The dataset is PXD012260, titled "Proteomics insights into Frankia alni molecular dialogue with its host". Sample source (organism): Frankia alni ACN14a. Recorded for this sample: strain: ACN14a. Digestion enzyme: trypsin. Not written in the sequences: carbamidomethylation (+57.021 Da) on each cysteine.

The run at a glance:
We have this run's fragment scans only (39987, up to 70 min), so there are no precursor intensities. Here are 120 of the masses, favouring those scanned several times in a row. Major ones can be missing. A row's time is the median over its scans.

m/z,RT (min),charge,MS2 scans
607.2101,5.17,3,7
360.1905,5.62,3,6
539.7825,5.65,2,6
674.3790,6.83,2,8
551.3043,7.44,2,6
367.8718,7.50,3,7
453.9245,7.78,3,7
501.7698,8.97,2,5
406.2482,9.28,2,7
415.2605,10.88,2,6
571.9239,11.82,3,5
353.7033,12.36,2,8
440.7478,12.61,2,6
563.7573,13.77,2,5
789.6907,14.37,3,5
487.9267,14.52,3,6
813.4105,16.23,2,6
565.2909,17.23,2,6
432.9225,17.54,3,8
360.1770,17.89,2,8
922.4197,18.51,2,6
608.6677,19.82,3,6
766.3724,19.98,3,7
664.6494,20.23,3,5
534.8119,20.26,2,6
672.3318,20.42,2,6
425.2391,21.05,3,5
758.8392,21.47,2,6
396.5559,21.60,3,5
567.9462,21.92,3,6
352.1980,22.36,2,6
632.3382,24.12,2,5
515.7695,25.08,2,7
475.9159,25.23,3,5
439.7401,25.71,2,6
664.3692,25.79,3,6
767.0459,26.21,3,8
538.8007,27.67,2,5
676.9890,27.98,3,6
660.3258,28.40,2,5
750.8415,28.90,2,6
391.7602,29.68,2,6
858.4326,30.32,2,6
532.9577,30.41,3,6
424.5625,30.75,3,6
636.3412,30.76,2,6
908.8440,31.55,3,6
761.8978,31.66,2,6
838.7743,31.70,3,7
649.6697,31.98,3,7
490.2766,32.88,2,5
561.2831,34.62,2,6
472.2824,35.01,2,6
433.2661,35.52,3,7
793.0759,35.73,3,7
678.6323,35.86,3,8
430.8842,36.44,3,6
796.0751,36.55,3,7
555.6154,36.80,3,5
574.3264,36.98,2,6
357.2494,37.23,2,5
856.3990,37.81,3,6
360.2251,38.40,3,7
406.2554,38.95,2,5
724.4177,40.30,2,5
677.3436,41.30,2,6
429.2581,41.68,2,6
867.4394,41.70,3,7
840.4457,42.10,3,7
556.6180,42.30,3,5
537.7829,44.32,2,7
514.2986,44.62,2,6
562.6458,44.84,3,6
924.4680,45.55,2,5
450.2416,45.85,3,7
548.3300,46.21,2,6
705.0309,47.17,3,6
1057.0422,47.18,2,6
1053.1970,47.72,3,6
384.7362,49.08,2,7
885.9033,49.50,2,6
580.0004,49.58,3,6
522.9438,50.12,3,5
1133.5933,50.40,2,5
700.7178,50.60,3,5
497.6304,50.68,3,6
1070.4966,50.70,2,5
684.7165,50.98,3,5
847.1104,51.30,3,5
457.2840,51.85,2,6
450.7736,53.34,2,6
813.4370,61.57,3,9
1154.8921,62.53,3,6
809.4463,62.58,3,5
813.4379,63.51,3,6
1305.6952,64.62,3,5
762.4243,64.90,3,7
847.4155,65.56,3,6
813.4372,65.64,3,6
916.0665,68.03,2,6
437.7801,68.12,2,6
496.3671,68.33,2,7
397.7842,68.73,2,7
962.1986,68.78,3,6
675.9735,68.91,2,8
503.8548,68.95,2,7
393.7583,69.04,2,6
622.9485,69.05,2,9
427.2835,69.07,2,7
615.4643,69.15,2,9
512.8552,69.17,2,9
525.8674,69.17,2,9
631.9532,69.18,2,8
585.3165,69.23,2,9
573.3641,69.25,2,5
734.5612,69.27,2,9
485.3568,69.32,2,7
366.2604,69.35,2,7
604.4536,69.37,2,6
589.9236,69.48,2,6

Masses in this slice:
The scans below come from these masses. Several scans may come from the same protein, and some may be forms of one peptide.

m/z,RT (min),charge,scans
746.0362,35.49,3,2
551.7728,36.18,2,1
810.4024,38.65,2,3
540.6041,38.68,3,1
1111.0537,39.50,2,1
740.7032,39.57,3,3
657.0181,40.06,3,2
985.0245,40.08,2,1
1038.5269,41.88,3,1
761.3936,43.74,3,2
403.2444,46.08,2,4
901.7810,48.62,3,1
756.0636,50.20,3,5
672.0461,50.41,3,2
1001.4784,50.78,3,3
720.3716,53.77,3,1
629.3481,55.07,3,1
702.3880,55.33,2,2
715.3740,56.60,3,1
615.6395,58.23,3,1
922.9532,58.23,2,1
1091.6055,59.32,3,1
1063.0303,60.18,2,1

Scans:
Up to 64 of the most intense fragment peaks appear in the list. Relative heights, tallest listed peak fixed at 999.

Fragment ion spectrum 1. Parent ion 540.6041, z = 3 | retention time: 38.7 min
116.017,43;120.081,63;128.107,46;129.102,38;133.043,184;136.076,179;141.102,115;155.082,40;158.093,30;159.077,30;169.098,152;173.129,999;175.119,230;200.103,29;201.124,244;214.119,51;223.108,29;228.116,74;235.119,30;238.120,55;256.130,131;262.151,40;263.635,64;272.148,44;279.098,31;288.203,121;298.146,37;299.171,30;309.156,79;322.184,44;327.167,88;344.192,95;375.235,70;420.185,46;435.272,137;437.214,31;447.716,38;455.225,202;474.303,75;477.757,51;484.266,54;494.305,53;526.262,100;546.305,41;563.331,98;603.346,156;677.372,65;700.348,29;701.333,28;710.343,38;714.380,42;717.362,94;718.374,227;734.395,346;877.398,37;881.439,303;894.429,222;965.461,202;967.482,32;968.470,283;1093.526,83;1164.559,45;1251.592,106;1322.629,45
Interpreted peaks: 175.12 = y1; 288.20 = y2; 435.27 = y3; 563.33 = y4; 677.37 = y5; 734.40 = y6; 894.43 = y7; 447.72 = y7++; 965.46 = y8; 1093.53 = y9; 1164.56 = y10; 1251.59 = y11; 1322.63 = y12; 710.34 = y13++; 201.12 = b2; 158.09 = y1-NH3; 546.31 = y4-NH3; 717.36 = y6-NH3; 877.40 = y7-NH3; 701.33 = y13-H2O++; 173.13 = a2; 141.10 = int(PA-CO); 159.08 = int(AS); 169.10 = int(PA); 200.10 = int(AQ); 238.12 = int(PAS-H2O); 256.13 = int(PAS); 327.17 = int(PASA); 455.23 = int(PASAQ); 526.26 = int(PASAQA); 120.08 = immonium F; 133.04 = immonium C(cam)
Possible identities:
* SIPASAQACGNQFLR (99%)
Likely also present: LSYDEVISR/2 at m/z 541.28, with 262.15 = y2; 375.24 = y3; 474.30 = y4; 603.35 = y5; 718.37 = y6; 881.44 = y7; 968.47 = y8

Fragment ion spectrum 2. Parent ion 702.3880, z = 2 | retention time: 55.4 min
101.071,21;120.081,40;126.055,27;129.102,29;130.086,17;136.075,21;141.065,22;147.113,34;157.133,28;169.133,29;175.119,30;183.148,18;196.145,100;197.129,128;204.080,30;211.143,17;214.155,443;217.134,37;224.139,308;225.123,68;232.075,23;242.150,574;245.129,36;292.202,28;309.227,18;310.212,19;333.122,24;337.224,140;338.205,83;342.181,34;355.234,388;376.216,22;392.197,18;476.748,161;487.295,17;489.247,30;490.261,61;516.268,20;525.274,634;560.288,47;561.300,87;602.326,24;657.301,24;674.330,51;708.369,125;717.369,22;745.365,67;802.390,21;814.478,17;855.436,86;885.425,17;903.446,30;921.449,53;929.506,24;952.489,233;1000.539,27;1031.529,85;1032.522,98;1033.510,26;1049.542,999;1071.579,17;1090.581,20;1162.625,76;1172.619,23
Interpreted peaks: 147.11 = y1; 376.22 = y4; 490.26 = y5; 561.30 = y6; 708.37 = y7; 855.44 = y8; 952.49 = y9; 476.75 = y9++; 1049.54 = y10; 525.27 = y10++; 1162.63 = y11; 242.15 = b2; 355.23 = b3; 129.10 = y1-H2O; 130.09 = y1-NH3; 1031.53 = y10-H2O; 1032.52 = y10-NH3; 516.27 = y10-H2O++; 224.14 = b2-H2O; 225.12 = b2-NH3; 337.22 = b3-H2O; 338.21 = b3-NH3; 101.07 = a1; 214.16 = a2; 183.15 = int(IP-CO); 211.14 = int(IP); 217.13 = int(PF-CO); 245.13 = int(PF); 342.18 = int(PPF); 392.20 = int(PFF); 489.25 = int(PPFF); 560.29 = int(PPFFA); 674.33 = int(PPFFAN); 120.08 = immonium F
Possible identities:
* QLIPPFFANAGTK (99%)

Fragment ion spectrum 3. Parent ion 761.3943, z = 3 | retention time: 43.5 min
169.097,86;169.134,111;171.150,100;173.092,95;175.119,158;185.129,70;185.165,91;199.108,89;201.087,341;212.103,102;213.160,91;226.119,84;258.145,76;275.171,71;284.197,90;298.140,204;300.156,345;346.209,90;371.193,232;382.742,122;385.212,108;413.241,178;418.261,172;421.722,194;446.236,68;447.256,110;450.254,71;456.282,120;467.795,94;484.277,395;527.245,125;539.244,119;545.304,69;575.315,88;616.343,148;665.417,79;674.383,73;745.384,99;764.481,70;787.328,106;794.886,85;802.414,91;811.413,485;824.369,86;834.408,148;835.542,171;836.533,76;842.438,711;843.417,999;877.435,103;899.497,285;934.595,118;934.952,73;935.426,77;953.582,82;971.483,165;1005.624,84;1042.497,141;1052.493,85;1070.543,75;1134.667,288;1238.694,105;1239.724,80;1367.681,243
Interpreted peaks: 275.17 = y2; 346.21 = y3; 447.26 = y4; 575.32 = y5; 674.38 = y6; 899.50 = y8; 450.25 = y8++; 794.89 = y15++; 843.42 = y16++; 201.09 = b2; 300.16 = b3; 413.24 = b4; 484.28 = b5; 258.15 = y2-NH3; 811.41 = y16-CH4SO++; 834.41 = y16-H2O++; 173.09 = a2; 456.28 = a5; 284.20 = int(VIA); 539.24 = int(PPGTAD)
Possible identities:
* AEVIAIPPGTADM(+15.99)TPQVQTAQK (99%)

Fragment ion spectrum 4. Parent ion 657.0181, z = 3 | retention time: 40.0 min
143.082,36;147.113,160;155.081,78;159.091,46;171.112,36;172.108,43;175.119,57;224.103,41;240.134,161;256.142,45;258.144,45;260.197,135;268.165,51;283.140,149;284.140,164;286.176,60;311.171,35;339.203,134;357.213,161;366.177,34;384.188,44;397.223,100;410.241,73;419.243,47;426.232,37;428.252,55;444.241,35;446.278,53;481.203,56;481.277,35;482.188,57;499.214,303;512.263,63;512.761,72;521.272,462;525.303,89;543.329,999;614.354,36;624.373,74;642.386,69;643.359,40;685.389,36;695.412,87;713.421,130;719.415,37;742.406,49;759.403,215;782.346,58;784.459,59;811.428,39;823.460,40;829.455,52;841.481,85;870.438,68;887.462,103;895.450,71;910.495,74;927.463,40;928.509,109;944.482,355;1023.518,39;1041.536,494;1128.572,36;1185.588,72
Interpreted peaks: 147.11 = y1; 260.20 = y2; 446.28 = y3; 543.33 = y4; 759.40 = y6; 887.46 = y7; 944.48 = y8; 1041.54 = y9; 521.27 = y9++; 1128.57 = y10; 1185.59 = y11; 258.14 = b2; 357.21 = b3; 444.24 = b4; 642.39 = b6; 713.42 = b7; 784.46 = b8; 841.48 = b9; 928.51 = b10; 870.44 = y7-NH3; 927.46 = y8-NH3; 1023.52 = y9-H2O; 512.26 = y9-H2O++; 512.76 = y9-NH3++; 240.13 = b2-H2O; 339.20 = b3-H2O; 426.23 = b4-H2O; 525.30 = b5-H2O; 624.37 = b6-H2O; 695.41 = b7-H2O; 823.46 = b9-H2O; 910.50 = b10-H2O; 143.08 = int(AA); 155.08 = int(PG); 171.11 = int(VA); 256.14 = int(PW-CO); 268.17 = int(VSV-H2O); 283.14 = int(PGQ); 284.14 = int(PW); 286.18 = int(VSV); 384.19 = int(PGQT); 397.22 = int(PWL); 499.21 = int(PGQTD); 159.09 = immonium W
Possible identities:
* EKVSVVAAGSPGQTDPWLK (99%)

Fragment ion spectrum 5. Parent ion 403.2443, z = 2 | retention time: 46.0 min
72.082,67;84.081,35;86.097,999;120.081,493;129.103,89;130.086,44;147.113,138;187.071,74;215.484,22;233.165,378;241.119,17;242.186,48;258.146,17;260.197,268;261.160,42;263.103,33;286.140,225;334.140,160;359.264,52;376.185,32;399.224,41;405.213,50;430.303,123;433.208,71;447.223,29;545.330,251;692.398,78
Interpreted peaks: 147.11 = y1; 260.20 = y2; 359.26 = y3; 430.30 = y4; 545.33 = y5; 692.40 = y6; 261.16 = b2; 376.19 = b3; 447.22 = b4; 129.10 = y1-H2O; 130.09 = y1-NH3; 242.19 = y2-H2O; 233.17 = a2; 187.07 = int(DA); 263.10 = int(FD); 286.14 = int(DAV); 334.14 = int(FDA); 399.22 = int(DAVL); 433.21 = int(FDAV); 72.08 = immonium V; 84.08 = immonium K-NH3; 86.10 = immonium L/I; 120.08 = immonium F
Possible identities:
* LFDAVLK (99%)

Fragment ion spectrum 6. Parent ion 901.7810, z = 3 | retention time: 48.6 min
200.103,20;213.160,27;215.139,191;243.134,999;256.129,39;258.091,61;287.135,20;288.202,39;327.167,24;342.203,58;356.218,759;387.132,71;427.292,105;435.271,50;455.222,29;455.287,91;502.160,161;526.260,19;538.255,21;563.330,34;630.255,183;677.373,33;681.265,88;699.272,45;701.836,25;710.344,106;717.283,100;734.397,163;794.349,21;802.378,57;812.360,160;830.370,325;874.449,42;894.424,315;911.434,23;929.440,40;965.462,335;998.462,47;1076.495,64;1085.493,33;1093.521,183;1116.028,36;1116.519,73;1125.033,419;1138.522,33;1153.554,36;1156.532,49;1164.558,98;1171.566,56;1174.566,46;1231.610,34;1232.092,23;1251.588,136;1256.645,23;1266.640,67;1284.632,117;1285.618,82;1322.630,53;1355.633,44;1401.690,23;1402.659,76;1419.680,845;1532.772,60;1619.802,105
Against scan 1, this peptide measures about 1083.53 Da heavier. Recurring here: scan 1's y6, y7, y8, y9, y10, y11, y12 and y13++.
Interpreted peaks: 288.20 = y2; 435.27 = y3; 563.33 = y4; 677.37 = y5; 734.40 = y6; 894.42 = y7; 965.46 = y8; 1093.52 = y9; 1164.56 = y10; 1251.59 = y11; 1322.63 = y12; 1419.68 = y13; 710.34 = y13++; 1532.77 = y14; 1619.80 = y15; 874.45 = y16++; 1076.50 = y19++; 1125.03 = y20++; 1174.57 = y21++; 243.13 = b2; 356.22 = b3; 455.29 = b4; 1171.57 = b10; 1402.66 = y13-NH3; 701.84 = y13-NH3++; 1116.03 = y20-H2O++; 1116.52 = y20-NH3++; 1153.55 = b10-H2O; 1266.64 = b11-H2O; 215.14 = a2; 427.29 = a4; 200.10 = int(AQ); 213.16 = int(LV); 256.13 = int(PAS); 258.09 = int(PC); 287.14 = int(SAQ); 327.17 = int(PASA); 342.20 = int(ELV); 387.13 = int(PCE); 455.22 = int(PASAQ); 502.16 = int(PCED); 526.26 = int(PASAQA); 630.26 = int(PCEDK); 717.28 = int(PCEDKS)
Possible identities:
* IELVPCEDKSIPASAQACGNQFLR (99%)

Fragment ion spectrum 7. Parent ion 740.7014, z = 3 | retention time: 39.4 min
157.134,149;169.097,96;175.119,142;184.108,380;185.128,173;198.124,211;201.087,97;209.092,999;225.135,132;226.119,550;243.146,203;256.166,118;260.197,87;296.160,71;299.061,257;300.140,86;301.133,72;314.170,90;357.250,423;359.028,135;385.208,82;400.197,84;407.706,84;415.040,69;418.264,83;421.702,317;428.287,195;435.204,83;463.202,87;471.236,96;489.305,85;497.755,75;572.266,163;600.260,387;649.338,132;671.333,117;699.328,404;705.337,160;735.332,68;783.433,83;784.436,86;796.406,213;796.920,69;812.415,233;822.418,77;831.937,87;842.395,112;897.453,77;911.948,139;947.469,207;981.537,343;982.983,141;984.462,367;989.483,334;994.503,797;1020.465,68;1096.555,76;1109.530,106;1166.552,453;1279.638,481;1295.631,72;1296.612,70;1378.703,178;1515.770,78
Interpreted peaks: 260.20 = y2; 418.26 = y4; 489.31 = y5; 649.34 = y6; 796.41 = y7; 897.45 = y8; 994.50 = y9; 497.76 = y9++; 1109.53 = y10; 1166.55 = y11; 1279.64 = y12; 1378.70 = y13; 1515.77 = y14; 989.48 = y18++; 243.15 = b2; 705.34 = b6; 842.40 = b7; 421.70 = b7++; 471.24 = b8++; 225.14 = b2-H2O; 226.12 = b2-NH3; 300.14 = int(PAM); 385.21 = int(VIGD); 400.20 = int(YHV); 463.20 = int(PAMY); 600.26 = int(PAMYH); 699.33 = int(PAMYHV)
Possible identities:
* NKPAMYHVIGDPTFCASAIK (99%)

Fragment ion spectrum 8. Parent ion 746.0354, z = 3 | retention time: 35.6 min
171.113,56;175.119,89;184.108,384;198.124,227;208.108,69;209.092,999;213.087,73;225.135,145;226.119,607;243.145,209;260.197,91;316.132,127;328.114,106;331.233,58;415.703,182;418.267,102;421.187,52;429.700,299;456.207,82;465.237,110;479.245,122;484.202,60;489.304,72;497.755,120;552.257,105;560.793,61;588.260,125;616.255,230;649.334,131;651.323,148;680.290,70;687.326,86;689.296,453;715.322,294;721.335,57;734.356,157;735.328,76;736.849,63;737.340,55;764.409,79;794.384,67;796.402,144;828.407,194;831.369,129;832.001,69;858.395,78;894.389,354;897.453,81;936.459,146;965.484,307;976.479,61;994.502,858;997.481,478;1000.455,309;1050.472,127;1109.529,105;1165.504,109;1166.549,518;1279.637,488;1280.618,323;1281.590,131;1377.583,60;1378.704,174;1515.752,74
Compared with scan 7, the neutral mass is about 16.00 Da heavier. Shared peaks include that scan's y8, y9, y9++, y10, y11, y12, y13 and y14. Shifted by that mass, divided by the ion's charge: that scan's b6 to 721.34, b7 to 858.40, b7++ to 429.70, y18++ to 997.48.
Interpreted peaks: 260.20 = y2; 331.23 = y3; 418.27 = y4; 489.30 = y5; 649.33 = y6; 796.40 = y7; 897.45 = y8; 994.50 = y9; 497.76 = y9++; 1109.53 = y10; 1166.55 = y11; 1279.64 = y12; 1378.70 = y13; 1515.75 = y14; 997.48 = y18++; 243.15 = b2; 721.34 = b6; 858.40 = b7; 429.70 = b7++; 794.38 = b14++; 965.48 = y18-CH4SO++; 225.14 = b2-H2O; 226.12 = b2-NH3; 421.19 = b7-NH3++; 171.11 = int(IG); 213.09 = int(DP); 316.13 = int(PAM(+15.99)); 616.26 = int(PAM(+15.99)YH); 715.32 = int(PAM(+15.99)YHV)
Possible identities:
* NKPAM(+15.99)YHVIGDPTFCASAIK (99%)

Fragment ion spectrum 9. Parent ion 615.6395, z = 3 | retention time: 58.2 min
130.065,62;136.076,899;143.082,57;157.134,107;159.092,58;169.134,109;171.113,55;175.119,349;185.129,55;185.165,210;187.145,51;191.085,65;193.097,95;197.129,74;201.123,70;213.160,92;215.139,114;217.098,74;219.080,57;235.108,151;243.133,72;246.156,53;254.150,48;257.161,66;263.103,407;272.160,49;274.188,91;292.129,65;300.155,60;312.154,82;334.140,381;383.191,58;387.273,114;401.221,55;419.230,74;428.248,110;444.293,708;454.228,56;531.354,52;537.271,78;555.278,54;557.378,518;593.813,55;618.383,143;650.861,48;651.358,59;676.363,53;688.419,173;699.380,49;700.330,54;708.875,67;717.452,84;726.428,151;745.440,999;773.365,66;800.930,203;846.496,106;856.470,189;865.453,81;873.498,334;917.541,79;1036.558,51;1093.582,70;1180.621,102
Interpreted peaks: 175.12 = y1; 274.19 = y2; 387.27 = y3; 444.29 = y4; 557.38 = y5; 688.42 = y6; 745.44 = y7; 873.50 = y8; 1036.56 = y9; 1093.58 = y10; 1180.62 = y11; 263.10 = b2; 334.14 = b3; 257.16 = y2-NH3; 856.47 = y8-NH3; 235.11 = a2; 157.13 = int(AI-CO); 171.11 = int(LG); 185.13 = int(AI); 191.09 = int(SM-CO); 201.12 = int(IS); 219.08 = int(SM); 254.15 = int(AIS-H2O); 272.16 = int(AIS); 292.13 = int(YQ); 300.16 = int(DAI); 136.08 = immonium Y
Possible identities:
* FDAISMSGYQGMLGLVR (99%)
Likely also present: IVPVDAATYAEVSSLLAK/3 at m/z 616.34, with 213.16 = b2; 531.35 = y5; 618.38 = y6; 717.45 = y7; 846.50 = y8

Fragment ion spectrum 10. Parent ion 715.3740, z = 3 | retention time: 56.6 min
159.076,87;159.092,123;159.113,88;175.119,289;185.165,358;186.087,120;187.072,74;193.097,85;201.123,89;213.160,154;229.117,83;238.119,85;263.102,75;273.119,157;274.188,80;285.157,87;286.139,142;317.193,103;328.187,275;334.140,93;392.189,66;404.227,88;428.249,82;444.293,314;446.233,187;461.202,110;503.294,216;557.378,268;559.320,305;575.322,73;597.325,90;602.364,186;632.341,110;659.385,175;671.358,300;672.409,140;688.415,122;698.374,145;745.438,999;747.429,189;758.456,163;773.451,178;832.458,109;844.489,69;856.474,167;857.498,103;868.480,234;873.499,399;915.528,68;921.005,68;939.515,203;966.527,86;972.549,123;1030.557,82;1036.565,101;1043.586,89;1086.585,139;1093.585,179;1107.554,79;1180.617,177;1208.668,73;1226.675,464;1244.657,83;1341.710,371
Interpreted peaks: 175.12 = y1; 274.19 = y2; 444.29 = y4; 557.38 = y5; 688.42 = y6; 873.50 = y8; 1036.57 = y9; 1093.59 = y10; 1180.62 = y11; 632.34 = b6; 832.46 = b8; 1107.55 = b11; 856.47 = y8-NH3; 334.14 = int(FDA)
Possible identities:
* GLKFDAISMSGYQGMLGLVR as its M+1 isotope (99%)

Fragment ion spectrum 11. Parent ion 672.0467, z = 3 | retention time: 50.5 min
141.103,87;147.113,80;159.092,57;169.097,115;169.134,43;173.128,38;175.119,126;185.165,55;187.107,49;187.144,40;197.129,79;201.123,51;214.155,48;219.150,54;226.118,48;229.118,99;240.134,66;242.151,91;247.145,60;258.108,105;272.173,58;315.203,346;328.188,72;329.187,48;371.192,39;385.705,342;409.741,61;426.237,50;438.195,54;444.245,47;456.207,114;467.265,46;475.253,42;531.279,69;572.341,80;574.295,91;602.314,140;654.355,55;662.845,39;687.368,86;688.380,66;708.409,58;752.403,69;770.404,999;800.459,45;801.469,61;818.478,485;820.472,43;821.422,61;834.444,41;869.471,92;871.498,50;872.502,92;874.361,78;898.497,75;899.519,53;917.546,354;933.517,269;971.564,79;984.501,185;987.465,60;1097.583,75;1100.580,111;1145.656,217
Interpreted peaks: 147.11 = y1; 315.20 = y3; 444.25 = y4; 531.28 = y5; 602.31 = y6; 770.40 = y8; 385.71 = y8++; 869.47 = y9; 984.50 = y10; 1097.58 = y11; 572.34 = b6; 818.48 = b8; 409.74 = b8++; 917.55 = b9; 1145.66 = b11; 201.12 = y2-NH3; 426.24 = y4-H2O; 242.15 = b5-H2O++; 800.46 = b8-H2O; 141.10 = int(PA-CO); 169.10 = int(PA); 169.13 = int(VP-CO); 197.13 = int(VP); 219.15 = int(VF-CO); 229.12 = int(ID); 240.13 = int(PAA); 247.15 = int(VF); 328.19 = int(VID); 456.21 = int(PAASE); 475.25 = int(FVID)
Possible identities:
* KLTSAAVFVIDVPAASEPAK (99%)

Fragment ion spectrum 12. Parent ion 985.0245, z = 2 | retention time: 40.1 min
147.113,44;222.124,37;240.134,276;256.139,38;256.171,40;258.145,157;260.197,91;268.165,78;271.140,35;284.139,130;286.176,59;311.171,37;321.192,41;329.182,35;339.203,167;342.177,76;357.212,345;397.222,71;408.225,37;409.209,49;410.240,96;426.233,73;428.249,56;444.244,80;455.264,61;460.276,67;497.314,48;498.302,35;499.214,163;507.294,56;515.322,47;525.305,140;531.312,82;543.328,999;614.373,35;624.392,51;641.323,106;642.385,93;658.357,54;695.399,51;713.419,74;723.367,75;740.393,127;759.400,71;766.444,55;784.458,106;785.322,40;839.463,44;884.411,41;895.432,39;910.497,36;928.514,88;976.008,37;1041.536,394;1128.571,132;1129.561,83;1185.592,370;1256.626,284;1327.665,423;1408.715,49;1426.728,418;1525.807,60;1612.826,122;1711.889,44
Same neutral mass as scan 4, in a different charge state and at about the same time. Shared peaks include scan 4's b10, y1, y2, y4, y6, y9, y10 and y11.
Interpreted peaks: 147.11 = y1; 260.20 = y2; 543.33 = y4; 658.36 = y5; 759.40 = y6; 1041.54 = y9; 1128.57 = y10; 1185.59 = y11; 1256.63 = y12; 1327.67 = y13; 1525.81 = y15; 1612.83 = y16; 1711.89 = y17; 258.15 = b2; 357.21 = b3; 444.24 = b4; 642.39 = b6; 713.42 = b7; 784.46 = b8; 928.51 = b10; 1426.73 = b15; 641.32 = y5-NH3; 240.13 = b2-H2O; 339.20 = b3-H2O; 426.23 = b4-H2O; 525.31 = b5-H2O; 695.40 = b7-H2O; 766.44 = b8-H2O; 910.50 = b10-H2O; 1408.72 = b15-H2O; 976.01 = precursor-H2O++; 268.17 = int(VSV-H2O); 284.14 = int(PW); 286.18 = int(VSV); 397.22 = int(PWL); 499.21 = int(PGQTD)
Possible identities:
* EKVSVVAAGSPGQTDPWLK (99%)

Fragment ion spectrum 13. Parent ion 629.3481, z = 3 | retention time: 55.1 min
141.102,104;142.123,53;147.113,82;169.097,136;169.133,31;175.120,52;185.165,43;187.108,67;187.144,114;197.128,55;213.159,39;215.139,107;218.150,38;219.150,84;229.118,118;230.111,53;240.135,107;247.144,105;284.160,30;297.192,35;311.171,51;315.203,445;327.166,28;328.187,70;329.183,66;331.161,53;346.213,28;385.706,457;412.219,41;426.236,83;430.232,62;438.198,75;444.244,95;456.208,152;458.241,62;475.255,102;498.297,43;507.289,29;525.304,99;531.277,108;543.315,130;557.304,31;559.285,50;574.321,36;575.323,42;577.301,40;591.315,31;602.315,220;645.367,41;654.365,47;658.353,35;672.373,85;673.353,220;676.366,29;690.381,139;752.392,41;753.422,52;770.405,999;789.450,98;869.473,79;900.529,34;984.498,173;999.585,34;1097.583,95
Against scan 11, the neutral mass is about 128.10 Da lighter. The peaks in common include that scan's y3, y5, y6, y8, y8++, y9, y10 and y11. Shifted by that mass: that scan's b6 to 444.24 (b5 here), b8 to 690.38 (b7 here), b9 to 789.45 (b8 here).
Interpreted peaks: 147.11 = y1; 218.15 = y2; 315.20 = y3; 531.28 = y5; 602.32 = y6; 673.35 = y7; 770.41 = y8; 385.71 = y8++; 869.47 = y9; 984.50 = y10; 1097.58 = y11; 215.14 = b2; 444.24 = b5; 543.32 = b6; 690.38 = b7; 789.45 = b8; 297.19 = y3-H2O; 752.39 = y8-H2O; 197.13 = b2-H2O; 284.16 = b3-H2O; 426.24 = b5-H2O; 525.30 = b6-H2O; 187.14 = a2; 141.10 = int(PA-CO); 169.10 = int(PA); 185.17 = int(VI-CO); 213.16 = int(VI); 219.15 = int(VF-CO); 229.12 = int(ID); 240.14 = int(PAA); 247.14 = int(VF); 327.17 = int(PAAS); 328.19 = int(VID); 329.18 = int(SAAV); 331.16 = int(TSAA); 346.21 = int(VFV); 456.21 = int(PAASE); 475.26 = int(FVID)
Possible identities:
* LTSAAVFVIDVPAASEPAK (99%)

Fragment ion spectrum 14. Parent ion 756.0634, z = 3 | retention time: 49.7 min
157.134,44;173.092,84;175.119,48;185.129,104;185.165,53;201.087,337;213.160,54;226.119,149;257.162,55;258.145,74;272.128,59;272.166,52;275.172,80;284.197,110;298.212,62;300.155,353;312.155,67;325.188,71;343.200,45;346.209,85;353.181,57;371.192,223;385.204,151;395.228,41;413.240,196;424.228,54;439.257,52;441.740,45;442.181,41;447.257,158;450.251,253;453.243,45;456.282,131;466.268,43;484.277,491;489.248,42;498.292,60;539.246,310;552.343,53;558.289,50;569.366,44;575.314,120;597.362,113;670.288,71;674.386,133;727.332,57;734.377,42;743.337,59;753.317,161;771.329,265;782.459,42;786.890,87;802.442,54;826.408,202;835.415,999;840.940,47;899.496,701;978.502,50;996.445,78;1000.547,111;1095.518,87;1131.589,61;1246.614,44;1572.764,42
Compared with scan 3, the neutral mass is about 15.99 Da lighter. Recurring here: that scan's b5, y2, y3, y4, y5, y6, y8 and y8++. Moved by the same mass, divided by the ion's charge: scan 3's y15++ to 786.89, y16++ to 835.42.
Interpreted peaks: 275.17 = y2; 346.21 = y3; 447.26 = y4; 575.31 = y5; 674.39 = y6; 802.44 = y7; 899.50 = y8; 450.25 = y8++; 1000.55 = y9; 1131.59 = y10; 1246.61 = y11; 1572.76 = y15; 786.89 = y15++; 835.42 = y16++; 201.09 = b2; 300.16 = b3; 413.24 = b4; 484.28 = b5; 597.36 = b6; 257.16 = y2-H2O; 258.15 = y2-NH3; 558.29 = y5-NH3; 441.74 = y8-NH3++; 826.41 = y16-H2O++; 395.23 = b4-H2O; 466.27 = b5-H2O; 173.09 = a2; 456.28 = a5; 569.37 = a6; 157.13 = int(IA-CO); 185.13 = int(IA); 185.17 = int(VI-CO); 213.16 = int(VI); 226.12 = int(PQ); 284.20 = int(VIA); 298.21 = int(IAI); 325.19 = int(PQV); 353.18 = int(PPGT); 453.24 = int(PQVQ); 539.25 = int(PPGTAD)
Possible identities:
* AEVIAIPPGTADMTPQVQTAQK (99%)

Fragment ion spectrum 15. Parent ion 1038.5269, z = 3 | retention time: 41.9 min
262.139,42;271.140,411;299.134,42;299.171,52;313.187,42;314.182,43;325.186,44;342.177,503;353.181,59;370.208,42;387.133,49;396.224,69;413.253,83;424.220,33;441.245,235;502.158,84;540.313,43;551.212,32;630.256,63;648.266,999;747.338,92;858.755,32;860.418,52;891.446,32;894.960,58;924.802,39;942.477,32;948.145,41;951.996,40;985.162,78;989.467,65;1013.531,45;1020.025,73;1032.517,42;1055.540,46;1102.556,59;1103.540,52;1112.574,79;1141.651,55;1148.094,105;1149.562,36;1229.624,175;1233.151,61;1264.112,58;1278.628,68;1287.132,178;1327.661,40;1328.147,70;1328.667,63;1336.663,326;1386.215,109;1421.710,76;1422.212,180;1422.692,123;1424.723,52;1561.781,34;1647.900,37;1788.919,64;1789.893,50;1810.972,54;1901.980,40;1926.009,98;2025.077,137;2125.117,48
Interpreted peaks: 262.14 = y2; 551.21 = y4; 648.27 = y5; 747.34 = y6; 860.42 = y7; 989.47 = y8; 1102.56 = y9; 1424.72 = y12; 1561.78 = y13; 1788.92 = y16; 894.96 = y16++; 1901.98 = y17; 1020.03 = y18++; 1055.54 = y19++; 1112.57 = y20++; 1148.09 = y21++; 1229.62 = y22++; 1287.13 = y23++; 1336.66 = y24++; 1386.22 = y25++; 1421.71 = y26++; 948.15 = y26+++; 271.14 = b3; 342.18 = b4; 441.25 = b5; 540.31 = b6; 1233.15 = b24++; 630.26 = y5-H2O; 942.48 = y17-H2O++; 1278.63 = y23-NH3++; 1327.66 = y24-H2O++; 1328.15 = y24-NH3++; 424.22 = b5-NH3; 314.18 = a4; 413.25 = a5; 1032.52 = precursor-NH3+++; 299.17 = int(QAV); 370.21 = int(AQAV); 387.13 = int(PCE); 502.16 = int(PCED); 1422.21 = y26++ iso1
Possible identities:
* AAQAVVDYANAHLGGLHGHKIELVPCEDK as its M+1 isotope (99%)

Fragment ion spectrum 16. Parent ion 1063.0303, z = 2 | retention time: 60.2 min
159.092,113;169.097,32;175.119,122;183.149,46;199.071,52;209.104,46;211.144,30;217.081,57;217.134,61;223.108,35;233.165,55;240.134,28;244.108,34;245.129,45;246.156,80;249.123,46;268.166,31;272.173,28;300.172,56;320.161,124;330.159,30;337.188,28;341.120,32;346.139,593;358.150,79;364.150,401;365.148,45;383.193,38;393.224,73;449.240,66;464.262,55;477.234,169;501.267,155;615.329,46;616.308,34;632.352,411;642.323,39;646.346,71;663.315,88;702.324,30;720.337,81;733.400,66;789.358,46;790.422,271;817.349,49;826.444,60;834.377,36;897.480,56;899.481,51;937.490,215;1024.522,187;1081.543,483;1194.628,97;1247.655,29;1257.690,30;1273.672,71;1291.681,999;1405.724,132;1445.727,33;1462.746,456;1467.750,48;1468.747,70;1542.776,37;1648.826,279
Interpreted peaks: 175.12 = y1; 246.16 = y2; 393.22 = y3; 464.26 = y4; 632.35 = y6; 733.40 = y7; 790.42 = y8; 937.49 = y9; 1024.52 = y10; 1081.54 = y11; 1194.63 = y12; 1291.68 = y13; 646.35 = y13++; 1405.72 = y14; 1462.75 = y15; 1648.83 = y16; 217.08 = b2; 364.15 = b3; 477.23 = b4; 663.32 = b5; 720.34 = b6; 834.38 = b7; 615.33 = y6-NH3; 1273.67 = y13-H2O; 1445.73 = y15-NH3; 199.07 = b2-H2O; 346.14 = b3-H2O; 702.32 = b6-H2O; 817.35 = b7-NH3; 449.24 = a4; 169.10 = int(PA); 183.15 = int(PL-CO); 211.14 = int(PL); 240.13 = int(PAA); 244.11 = int(WG); 249.12 = int(TF); 268.17 = int(PLG); 300.17 = int(IW); 358.15 = int(WGN); 159.09 = immonium W
Possible identities:
* DTFIWGNPLGSFGTPAAFAR (99%)
Likely also present: LSELAEFYGVPVGELLPEGSTVAPLEQSPR/3 at m/z 1062.22, with 272.17 = y2; 616.31 = y5; 826.44 = y7; 897.48 = y8; 1467.75 = y14

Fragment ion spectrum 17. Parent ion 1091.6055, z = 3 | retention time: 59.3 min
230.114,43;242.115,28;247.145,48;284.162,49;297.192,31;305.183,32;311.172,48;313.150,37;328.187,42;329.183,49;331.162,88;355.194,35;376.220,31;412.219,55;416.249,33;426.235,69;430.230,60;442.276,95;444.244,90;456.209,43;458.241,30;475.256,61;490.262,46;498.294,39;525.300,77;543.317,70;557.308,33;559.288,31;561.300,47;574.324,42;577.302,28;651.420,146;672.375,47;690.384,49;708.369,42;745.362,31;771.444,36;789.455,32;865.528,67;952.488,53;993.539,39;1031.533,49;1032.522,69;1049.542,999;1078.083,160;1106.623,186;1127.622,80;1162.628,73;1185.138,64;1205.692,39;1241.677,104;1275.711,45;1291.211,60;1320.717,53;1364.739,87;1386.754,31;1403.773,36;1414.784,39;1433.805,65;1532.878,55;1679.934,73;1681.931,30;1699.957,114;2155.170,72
Interpreted peaks: 305.18 = y3; 376.22 = y4; 490.26 = y5; 561.30 = y6; 708.37 = y7; 952.49 = y9; 1049.54 = y10; 1162.63 = y11; 1275.71 = y12; 1403.77 = y13; 1699.96 = y16; 2155.17 = y21; 1078.08 = y21++; 1127.62 = y22++; 1185.14 = y23++; 1241.68 = y24++; 1291.21 = y25++; 1364.74 = y26++; 444.24 = b5; 543.32 = b6; 690.38 = b7; 789.46 = b8; 1031.53 = y10-H2O; 1032.52 = y10-NH3; 1386.75 = y13-NH3; 1681.93 = y16-H2O; 284.16 = b3-H2O; 355.19 = b4-H2O; 426.24 = b5-H2O; 525.30 = b6-H2O; 672.38 = b7-H2O; 771.44 = b8-H2O; 416.25 = a5; 230.11 = int(SAA); 247.15 = int(VF); 297.19 = int(PAK); 328.19 = int(VID); 329.18 = int(SAAV); 331.16 = int(TSAA); 456.21 = int(PAASE); 475.26 = int(FVID); 651.42 = int(PAKQLI)
Possible identities:
* LTSAAVFVIDVPAASEPAKQLIPPFFANAGTK as its M+2 isotope (99%)

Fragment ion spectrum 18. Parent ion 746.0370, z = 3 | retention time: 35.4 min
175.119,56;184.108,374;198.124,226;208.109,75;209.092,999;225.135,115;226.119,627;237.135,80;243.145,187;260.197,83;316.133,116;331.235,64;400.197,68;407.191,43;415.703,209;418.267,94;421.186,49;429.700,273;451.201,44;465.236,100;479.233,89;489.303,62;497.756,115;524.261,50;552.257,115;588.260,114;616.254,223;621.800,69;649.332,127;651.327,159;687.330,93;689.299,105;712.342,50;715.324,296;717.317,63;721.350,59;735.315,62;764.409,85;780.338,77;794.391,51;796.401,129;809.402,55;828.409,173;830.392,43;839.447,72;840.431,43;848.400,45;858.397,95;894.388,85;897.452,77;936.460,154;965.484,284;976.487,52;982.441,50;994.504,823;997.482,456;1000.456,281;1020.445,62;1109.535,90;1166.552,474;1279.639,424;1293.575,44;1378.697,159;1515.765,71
Same precursor as scan 8 and at about the same time. Shared peaks include that scan's y9, y9++, y10, y11, y12, y13, y14 and y18++.
Interpreted peaks: 260.20 = y2; 331.24 = y3; 418.27 = y4; 489.30 = y5; 649.33 = y6; 796.40 = y7; 897.45 = y8; 994.50 = y9; 497.76 = y9++; 1109.54 = y10; 1166.55 = y11; 1279.64 = y12; 1378.70 = y13; 1515.77 = y14; 997.48 = y18++; 243.15 = b2; 858.40 = b7; 429.70 = b7++; 479.23 = b8++; 621.80 = b11++; 794.39 = b14++; 976.49 = y9-H2O; 965.48 = y18-CH4SO++; 225.14 = b2-H2O; 226.12 = b2-NH3; 421.19 = b7-NH3++; 712.34 = b13-NH3++; 237.14 = int(HV); 316.13 = int(PAM(+15.99)); 400.20 = int(YHV); 616.25 = int(PAM(+15.99)YH); 715.32 = int(PAM(+15.99)YHV)
Possible identities:
* NKPAM(+15.99)YHVIGDPTFCASAIK (99%)

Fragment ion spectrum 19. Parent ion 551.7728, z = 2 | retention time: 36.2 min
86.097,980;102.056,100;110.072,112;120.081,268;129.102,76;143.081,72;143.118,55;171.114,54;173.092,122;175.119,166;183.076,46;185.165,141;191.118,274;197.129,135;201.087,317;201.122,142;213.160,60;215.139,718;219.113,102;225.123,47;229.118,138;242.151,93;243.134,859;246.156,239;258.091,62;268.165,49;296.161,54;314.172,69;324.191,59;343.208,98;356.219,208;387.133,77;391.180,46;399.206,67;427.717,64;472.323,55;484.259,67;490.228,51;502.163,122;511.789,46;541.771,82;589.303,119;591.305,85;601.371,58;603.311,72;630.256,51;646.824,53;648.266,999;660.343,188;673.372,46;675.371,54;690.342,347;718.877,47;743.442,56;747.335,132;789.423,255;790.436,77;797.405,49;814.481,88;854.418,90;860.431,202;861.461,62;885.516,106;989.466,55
Interpreted peaks: 391.18 = y3; 648.27 = y5; 747.34 = y6; 989.47 = y8; 243.13 = b2; 356.22 = b3; 129.10 = y1-H2O; 630.26 = y5-H2O; 225.12 = b2-H2O; 215.14 = a2; 185.17 = int(LV-CO); 197.13 = int(VP); 213.16 = int(LV); 258.09 = int(PC); 387.13 = int(PCE); 502.16 = int(PCED); 86.10 = immonium L/I; 102.06 = immonium E
Possible identities:
* IELVPCEDK (90%)

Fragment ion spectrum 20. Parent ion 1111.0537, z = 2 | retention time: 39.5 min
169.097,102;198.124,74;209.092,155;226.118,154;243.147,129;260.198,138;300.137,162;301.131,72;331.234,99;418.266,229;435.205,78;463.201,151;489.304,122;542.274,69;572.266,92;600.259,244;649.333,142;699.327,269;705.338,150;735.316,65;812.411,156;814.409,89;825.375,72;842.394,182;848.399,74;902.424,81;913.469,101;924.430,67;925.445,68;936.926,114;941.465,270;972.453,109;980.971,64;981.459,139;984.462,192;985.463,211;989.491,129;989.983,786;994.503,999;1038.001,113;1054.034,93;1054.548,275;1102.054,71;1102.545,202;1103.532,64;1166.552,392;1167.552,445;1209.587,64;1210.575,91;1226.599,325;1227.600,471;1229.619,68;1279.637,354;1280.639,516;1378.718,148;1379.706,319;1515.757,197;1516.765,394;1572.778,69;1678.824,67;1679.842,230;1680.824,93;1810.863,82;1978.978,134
Interpreted peaks: 260.20 = y2; 331.23 = y3; 418.27 = y4; 489.30 = y5; 649.33 = y6; 994.50 = y9; 1166.55 = y11; 1279.64 = y12; 1515.76 = y14; 1678.82 = y15; 989.49 = y18++; 243.15 = b2; 542.27 = b5; 705.34 = b6; 842.39 = b7; 941.47 = b8; 1054.55 = b9; 1226.60 = b11; 226.12 = b2-NH3; 825.38 = b7-NH3; 936.93 = b17-NH3++; 913.47 = a8; 169.10 = int(PA); 300.14 = int(PAM); 301.13 = int(YH); 463.20 = int(PAMY); 600.26 = int(PAMYH); 699.33 = int(PAMYHV); 1167.55 = y11 iso1; 1227.60 = b11 iso1; 1280.64 = y12 iso1; 1516.77 = y14 iso1
Possible identities:
* NKPAMYHVIGDPTFCASAIK as its M+1 isotope (99%)

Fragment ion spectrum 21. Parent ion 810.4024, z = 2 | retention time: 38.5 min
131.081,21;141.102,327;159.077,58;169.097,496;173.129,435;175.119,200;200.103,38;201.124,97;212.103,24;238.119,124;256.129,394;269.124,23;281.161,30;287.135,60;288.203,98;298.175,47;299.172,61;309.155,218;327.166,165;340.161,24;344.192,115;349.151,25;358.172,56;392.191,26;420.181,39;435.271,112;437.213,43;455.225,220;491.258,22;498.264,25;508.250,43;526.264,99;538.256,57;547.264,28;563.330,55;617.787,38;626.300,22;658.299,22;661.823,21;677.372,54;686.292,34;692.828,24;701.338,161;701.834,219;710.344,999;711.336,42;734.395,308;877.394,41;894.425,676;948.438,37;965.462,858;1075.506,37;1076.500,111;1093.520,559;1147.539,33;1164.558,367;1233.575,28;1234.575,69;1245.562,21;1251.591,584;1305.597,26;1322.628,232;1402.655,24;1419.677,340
The same neutral mass as scan 1, at another charge and at about the same time. Shared peaks include that scan's y6, y7, y8, y9, y10, y11, y12 and y13++.
Interpreted peaks: 175.12 = y1; 288.20 = y2; 435.27 = y3; 563.33 = y4; 677.37 = y5; 734.40 = y6; 894.43 = y7; 965.46 = y8; 1093.52 = y9; 547.26 = y9++; 1164.56 = y10; 1251.59 = y11; 626.30 = y11++; 1322.63 = y12; 661.82 = y12++; 1419.68 = y13; 710.34 = y13++; 201.12 = b2; 298.18 = b3; 877.39 = y7-NH3; 948.44 = y8-NH3; 1076.50 = y9-NH3; 1147.54 = y10-NH3; 1233.58 = y11-H2O; 1234.58 = y11-NH3; 617.79 = y11-NH3++; 1305.60 = y12-NH3; 1402.66 = y13-NH3; 701.34 = y13-H2O++; 701.83 = y13-NH3++; 173.13 = a2; 131.08 = int(AS-CO); 141.10 = int(PA-CO); 159.08 = int(AS); 169.10 = int(PA); 200.10 = int(AQ); 238.12 = int(PAS-H2O); 256.13 = int(PAS); 269.12 = int(SAQ-H2O); 287.14 = int(SAQ); 327.17 = int(PASA); 358.17 = int(ASAQ); 455.23 = int(PASAQ); 526.26 = int(PASAQA)
Possible identities:
* SIPASAQACGNQFLR (99%)

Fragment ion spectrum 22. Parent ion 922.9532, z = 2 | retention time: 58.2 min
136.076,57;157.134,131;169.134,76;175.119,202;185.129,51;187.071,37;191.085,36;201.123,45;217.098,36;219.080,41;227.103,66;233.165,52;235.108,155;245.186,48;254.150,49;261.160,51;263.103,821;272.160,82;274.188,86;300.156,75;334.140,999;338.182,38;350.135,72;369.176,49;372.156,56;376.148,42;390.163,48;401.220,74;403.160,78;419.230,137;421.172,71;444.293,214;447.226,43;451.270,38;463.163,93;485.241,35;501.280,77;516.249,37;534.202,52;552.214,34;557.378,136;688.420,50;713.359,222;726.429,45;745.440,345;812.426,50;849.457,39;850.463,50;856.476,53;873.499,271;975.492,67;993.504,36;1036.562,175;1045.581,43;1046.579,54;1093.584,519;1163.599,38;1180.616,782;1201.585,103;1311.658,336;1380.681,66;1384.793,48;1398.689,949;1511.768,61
The same neutral mass as scan 9, in a different charge state and at about the same time. Recurring here: scan 9's y4, y5, y6, y7, y8, y9, y10 and y11.
Interpreted peaks: 175.12 = y1; 274.19 = y2; 444.29 = y4; 557.38 = y5; 688.42 = y6; 745.44 = y7; 873.50 = y8; 1036.56 = y9; 1093.58 = y10; 1180.62 = y11; 1311.66 = y12; 1398.69 = y13; 1511.77 = y14; 263.10 = b2; 334.14 = b3; 447.23 = b4; 856.48 = y8-NH3; 1163.60 = y11-NH3; 1380.68 = y13-H2O; 516.25 = b5-H2O; 235.11 = a2; 419.23 = a4; 157.13 = int(AI-CO); 185.13 = int(AI); 187.07 = int(DA); 191.09 = int(SM-CO); 219.08 = int(SM); 254.15 = int(AIS-H2O); 272.16 = int(AIS); 300.16 = int(DAI); 136.08 = immonium Y
Possible identities:
* FDAISMSGYQGMLGLVR (99%)
Likely also present: TVHLVNAGGPVSTMSFLI/2 at m/z 921.99, with 201.12 = b2; 245.19 = y2; 338.18 = b3; 451.27 = b4; 849.46 = b9; 1045.58 = b11

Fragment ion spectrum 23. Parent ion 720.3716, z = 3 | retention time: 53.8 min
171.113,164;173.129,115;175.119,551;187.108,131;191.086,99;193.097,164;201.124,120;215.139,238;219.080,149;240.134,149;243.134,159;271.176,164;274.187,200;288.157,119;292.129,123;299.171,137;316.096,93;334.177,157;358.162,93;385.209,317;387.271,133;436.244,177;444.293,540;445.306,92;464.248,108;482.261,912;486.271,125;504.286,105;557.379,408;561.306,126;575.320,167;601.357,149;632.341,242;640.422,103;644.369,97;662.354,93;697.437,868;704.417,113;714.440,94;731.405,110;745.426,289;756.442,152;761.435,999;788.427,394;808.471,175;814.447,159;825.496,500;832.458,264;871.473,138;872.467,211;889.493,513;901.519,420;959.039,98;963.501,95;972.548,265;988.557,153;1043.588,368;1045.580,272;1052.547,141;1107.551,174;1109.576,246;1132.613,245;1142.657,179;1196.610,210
Relative to scan 9, the neutral mass is about 314.20 Da heavier. Shared peaks include that scan's y1, y2, y3, y4 and y5.
Interpreted peaks: 175.12 = y1; 274.19 = y2; 387.27 = y3; 444.29 = y4; 557.38 = y5; 704.42 = y6; 761.44 = y7; 889.49 = y8; 1109.58 = y10; 1196.61 = y11; 171.11 = b2; 561.31 = b5; 632.34 = b6; 745.43 = b7; 832.46 = b8; 963.50 = b9; 1107.55 = b11; 697.44 = y7-CH4SO; 825.50 = y8-CH4SO; 872.47 = y8-NH3; 988.56 = y9-CH4SO; 1045.58 = y10-CH4SO; 1132.61 = y11-CH4SO; 814.45 = b8-H2O; 173.13 = int(IS-CO); 191.09 = int(SM-CO); 201.12 = int(IS); 219.08 = int(SM); 292.13 = int(YQ); 504.29 = int(LKFD)
Possible identities:
* GLKFDAISMSGYQGM(+15.99)LGLVR (99%)
Likely also present: AGGIVAALGSGLVAER/2 at m/z 720.91, with 299.17 = b4; 644.37 = y6; 731.41 = y7; 788.43 = y8; 972.55 = y10; 1043.59 = y11; 1142.66 = y12

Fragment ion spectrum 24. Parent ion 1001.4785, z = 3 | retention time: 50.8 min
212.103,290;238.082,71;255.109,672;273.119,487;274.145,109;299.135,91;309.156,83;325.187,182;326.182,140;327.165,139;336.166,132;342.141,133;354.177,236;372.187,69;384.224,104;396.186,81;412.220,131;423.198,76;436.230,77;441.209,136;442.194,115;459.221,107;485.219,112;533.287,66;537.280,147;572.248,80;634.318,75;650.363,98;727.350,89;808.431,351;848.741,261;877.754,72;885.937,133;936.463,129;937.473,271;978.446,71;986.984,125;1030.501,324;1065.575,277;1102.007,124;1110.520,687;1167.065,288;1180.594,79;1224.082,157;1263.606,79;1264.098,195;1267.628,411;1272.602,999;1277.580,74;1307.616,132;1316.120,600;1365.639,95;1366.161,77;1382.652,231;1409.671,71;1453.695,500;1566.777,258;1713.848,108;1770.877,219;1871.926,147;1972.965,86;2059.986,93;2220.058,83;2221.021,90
Interpreted peaks: 436.23 = y3; 537.28 = y4; 650.36 = y5; 808.43 = y7; 937.47 = y8; 1065.58 = y9; 533.29 = y9++; 1180.59 = y10; 1267.63 = y11; 634.32 = y11++; 1382.65 = y12; 1453.70 = y13; 727.35 = y13++; 1566.78 = y14; 1713.85 = y15; 1770.88 = y16; 885.94 = y16++; 1871.93 = y17; 936.46 = y17++; 1972.97 = y18; 986.98 = y18++; 2059.99 = y19; 1030.50 = y19++; 1110.52 = y20++; 1167.07 = y21++; 1224.08 = y22++; 1272.60 = y23++; 1316.12 = y24++; 273.12 = b3; 372.19 = b4; 459.22 = b5; 1102.01 = y20-NH3++; 1263.61 = y23-H2O++; 1264.10 = y23-NH3++; 1307.62 = y24-NH3++; 255.11 = b3-H2O; 354.18 = b4-H2O; 441.21 = b5-H2O; 442.19 = b5-NH3; 212.10 = int(PN); 299.14 = int(SPN); 325.19 = int(PNI); 412.22 = int(SPNI); 485.22 = int(PNIC); 572.25 = int(PNICS)
Possible identities:
* ANSVSPNICSTTGFIADSDKEGTLTNFR (99%)

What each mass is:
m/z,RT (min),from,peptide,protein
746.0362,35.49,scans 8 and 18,NKPAM(+15.99)YHVIGDPTFCASAIK,"Branched-chain amino acid ABC transporter, amino acid-binding protein (Q0RJZ0)"
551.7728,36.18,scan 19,IELVPCEDK,"Branched-chain amino acid ABC transporter, amino acid-binding protein (Q0RJZ0)"
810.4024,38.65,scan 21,SIPASAQACGNQFLR,"Branched-chain amino acid ABC transporter, amino acid-binding protein (Q0RJZ0)"
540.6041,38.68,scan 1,SIPASAQACGNQFLR,"Branched-chain amino acid ABC transporter, amino acid-binding protein (Q0RJZ0)"
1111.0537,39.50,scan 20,NKPAMYHVIGDPTFCASAIK as its M+1 isotope,"Branched-chain amino acid ABC transporter, amino acid-binding protein (Q0RJZ0)"
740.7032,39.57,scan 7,NKPAMYHVIGDPTFCASAIK,"Branched-chain amino acid ABC transporter, amino acid-binding protein (Q0RJZ0)"
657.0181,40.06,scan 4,EKVSVVAAGSPGQTDPWLK,"Branched-chain amino acid ABC transporter, amino acid-binding protein (Q0RJZ0)"
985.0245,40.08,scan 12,EKVSVVAAGSPGQTDPWLK,"Branched-chain amino acid ABC transporter, amino acid-binding protein (Q0RJZ0)"
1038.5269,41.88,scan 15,AAQAVVDYANAHLGGLHGHKIELVPCEDK as its M+1 isotope,"Branched-chain amino acid ABC transporter, amino acid-binding protein (Q0RJZ0)"
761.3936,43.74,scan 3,AEVIAIPPGTADM(+15.99)TPQVQTAQK,"Branched-chain amino acid ABC transporter, amino acid-binding protein (Q0RJZ0)"
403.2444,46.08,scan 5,LFDAVLK,"Branched-chain amino acid ABC transporter, amino acid-binding protein (Q0RJZ0)"
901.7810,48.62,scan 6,IELVPCEDKSIPASAQACGNQFLR,"Branched-chain amino acid ABC transporter, amino acid-binding protein (Q0RJZ0)"
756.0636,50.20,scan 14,AEVIAIPPGTADMTPQVQTAQK,"Branched-chain amino acid ABC transporter, amino acid-binding protein (Q0RJZ0)"
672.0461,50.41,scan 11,KLTSAAVFVIDVPAASEPAK,"Branched-chain amino acid ABC transporter, amino acid-binding protein (Q0RJZ0)"
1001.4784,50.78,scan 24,ANSVSPNICSTTGFIADSDKEGTLTNFR,"Branched-chain amino acid ABC transporter, amino acid-binding protein (Q0RJZ0)"
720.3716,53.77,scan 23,GLKFDAISMSGYQGM(+15.99)LGLVR,"Branched-chain amino acid ABC transporter, amino acid-binding protein (Q0RJZ0)"
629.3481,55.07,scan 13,LTSAAVFVIDVPAASEPAK,"Branched-chain amino acid ABC transporter, amino acid-binding protein (Q0RJZ0)"
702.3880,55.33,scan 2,QLIPPFFANAGTK,"Branched-chain amino acid ABC transporter, amino acid-binding protein (Q0RJZ0)"
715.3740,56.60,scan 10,GLKFDAISMSGYQGMLGLVR as its M+1 isotope,"Branched-chain amino acid ABC transporter, amino acid-binding protein (Q0RJZ0)"
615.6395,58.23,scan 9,FDAISMSGYQGMLGLVR,"Branched-chain amino acid ABC transporter, amino acid-binding protein (Q0RJZ0)"
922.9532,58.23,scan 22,FDAISMSGYQGMLGLVR,"Branched-chain amino acid ABC transporter, amino acid-binding protein (Q0RJZ0)"
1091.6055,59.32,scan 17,LTSAAVFVIDVPAASEPAKQLIPPFFANAGTK as its M+2 isotope,"Branched-chain amino acid ABC transporter, amino acid-binding protein (Q0RJZ0)"
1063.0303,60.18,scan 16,DTFIWGNPLGSFGTPAAFAR,"Branched-chain amino acid ABC transporter, amino acid-binding protein (Q0RJZ0)"

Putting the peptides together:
- Scans 1, 2, 3, 4, 5, 6, 7, 8, 9, 10, 11, 12, 13, 14, 15, 16, 17, 18, 19, 20, 21, 22, 23 and 24: 16 peptides of Branched-chain amino acid ABC transporter, amino acid-binding protein (FRAAL3527, Q0RJZ0). These scans cover residues 103-165, 189-208, 211-285, 335-341, 346-365 and 406-433 of its 446 residues.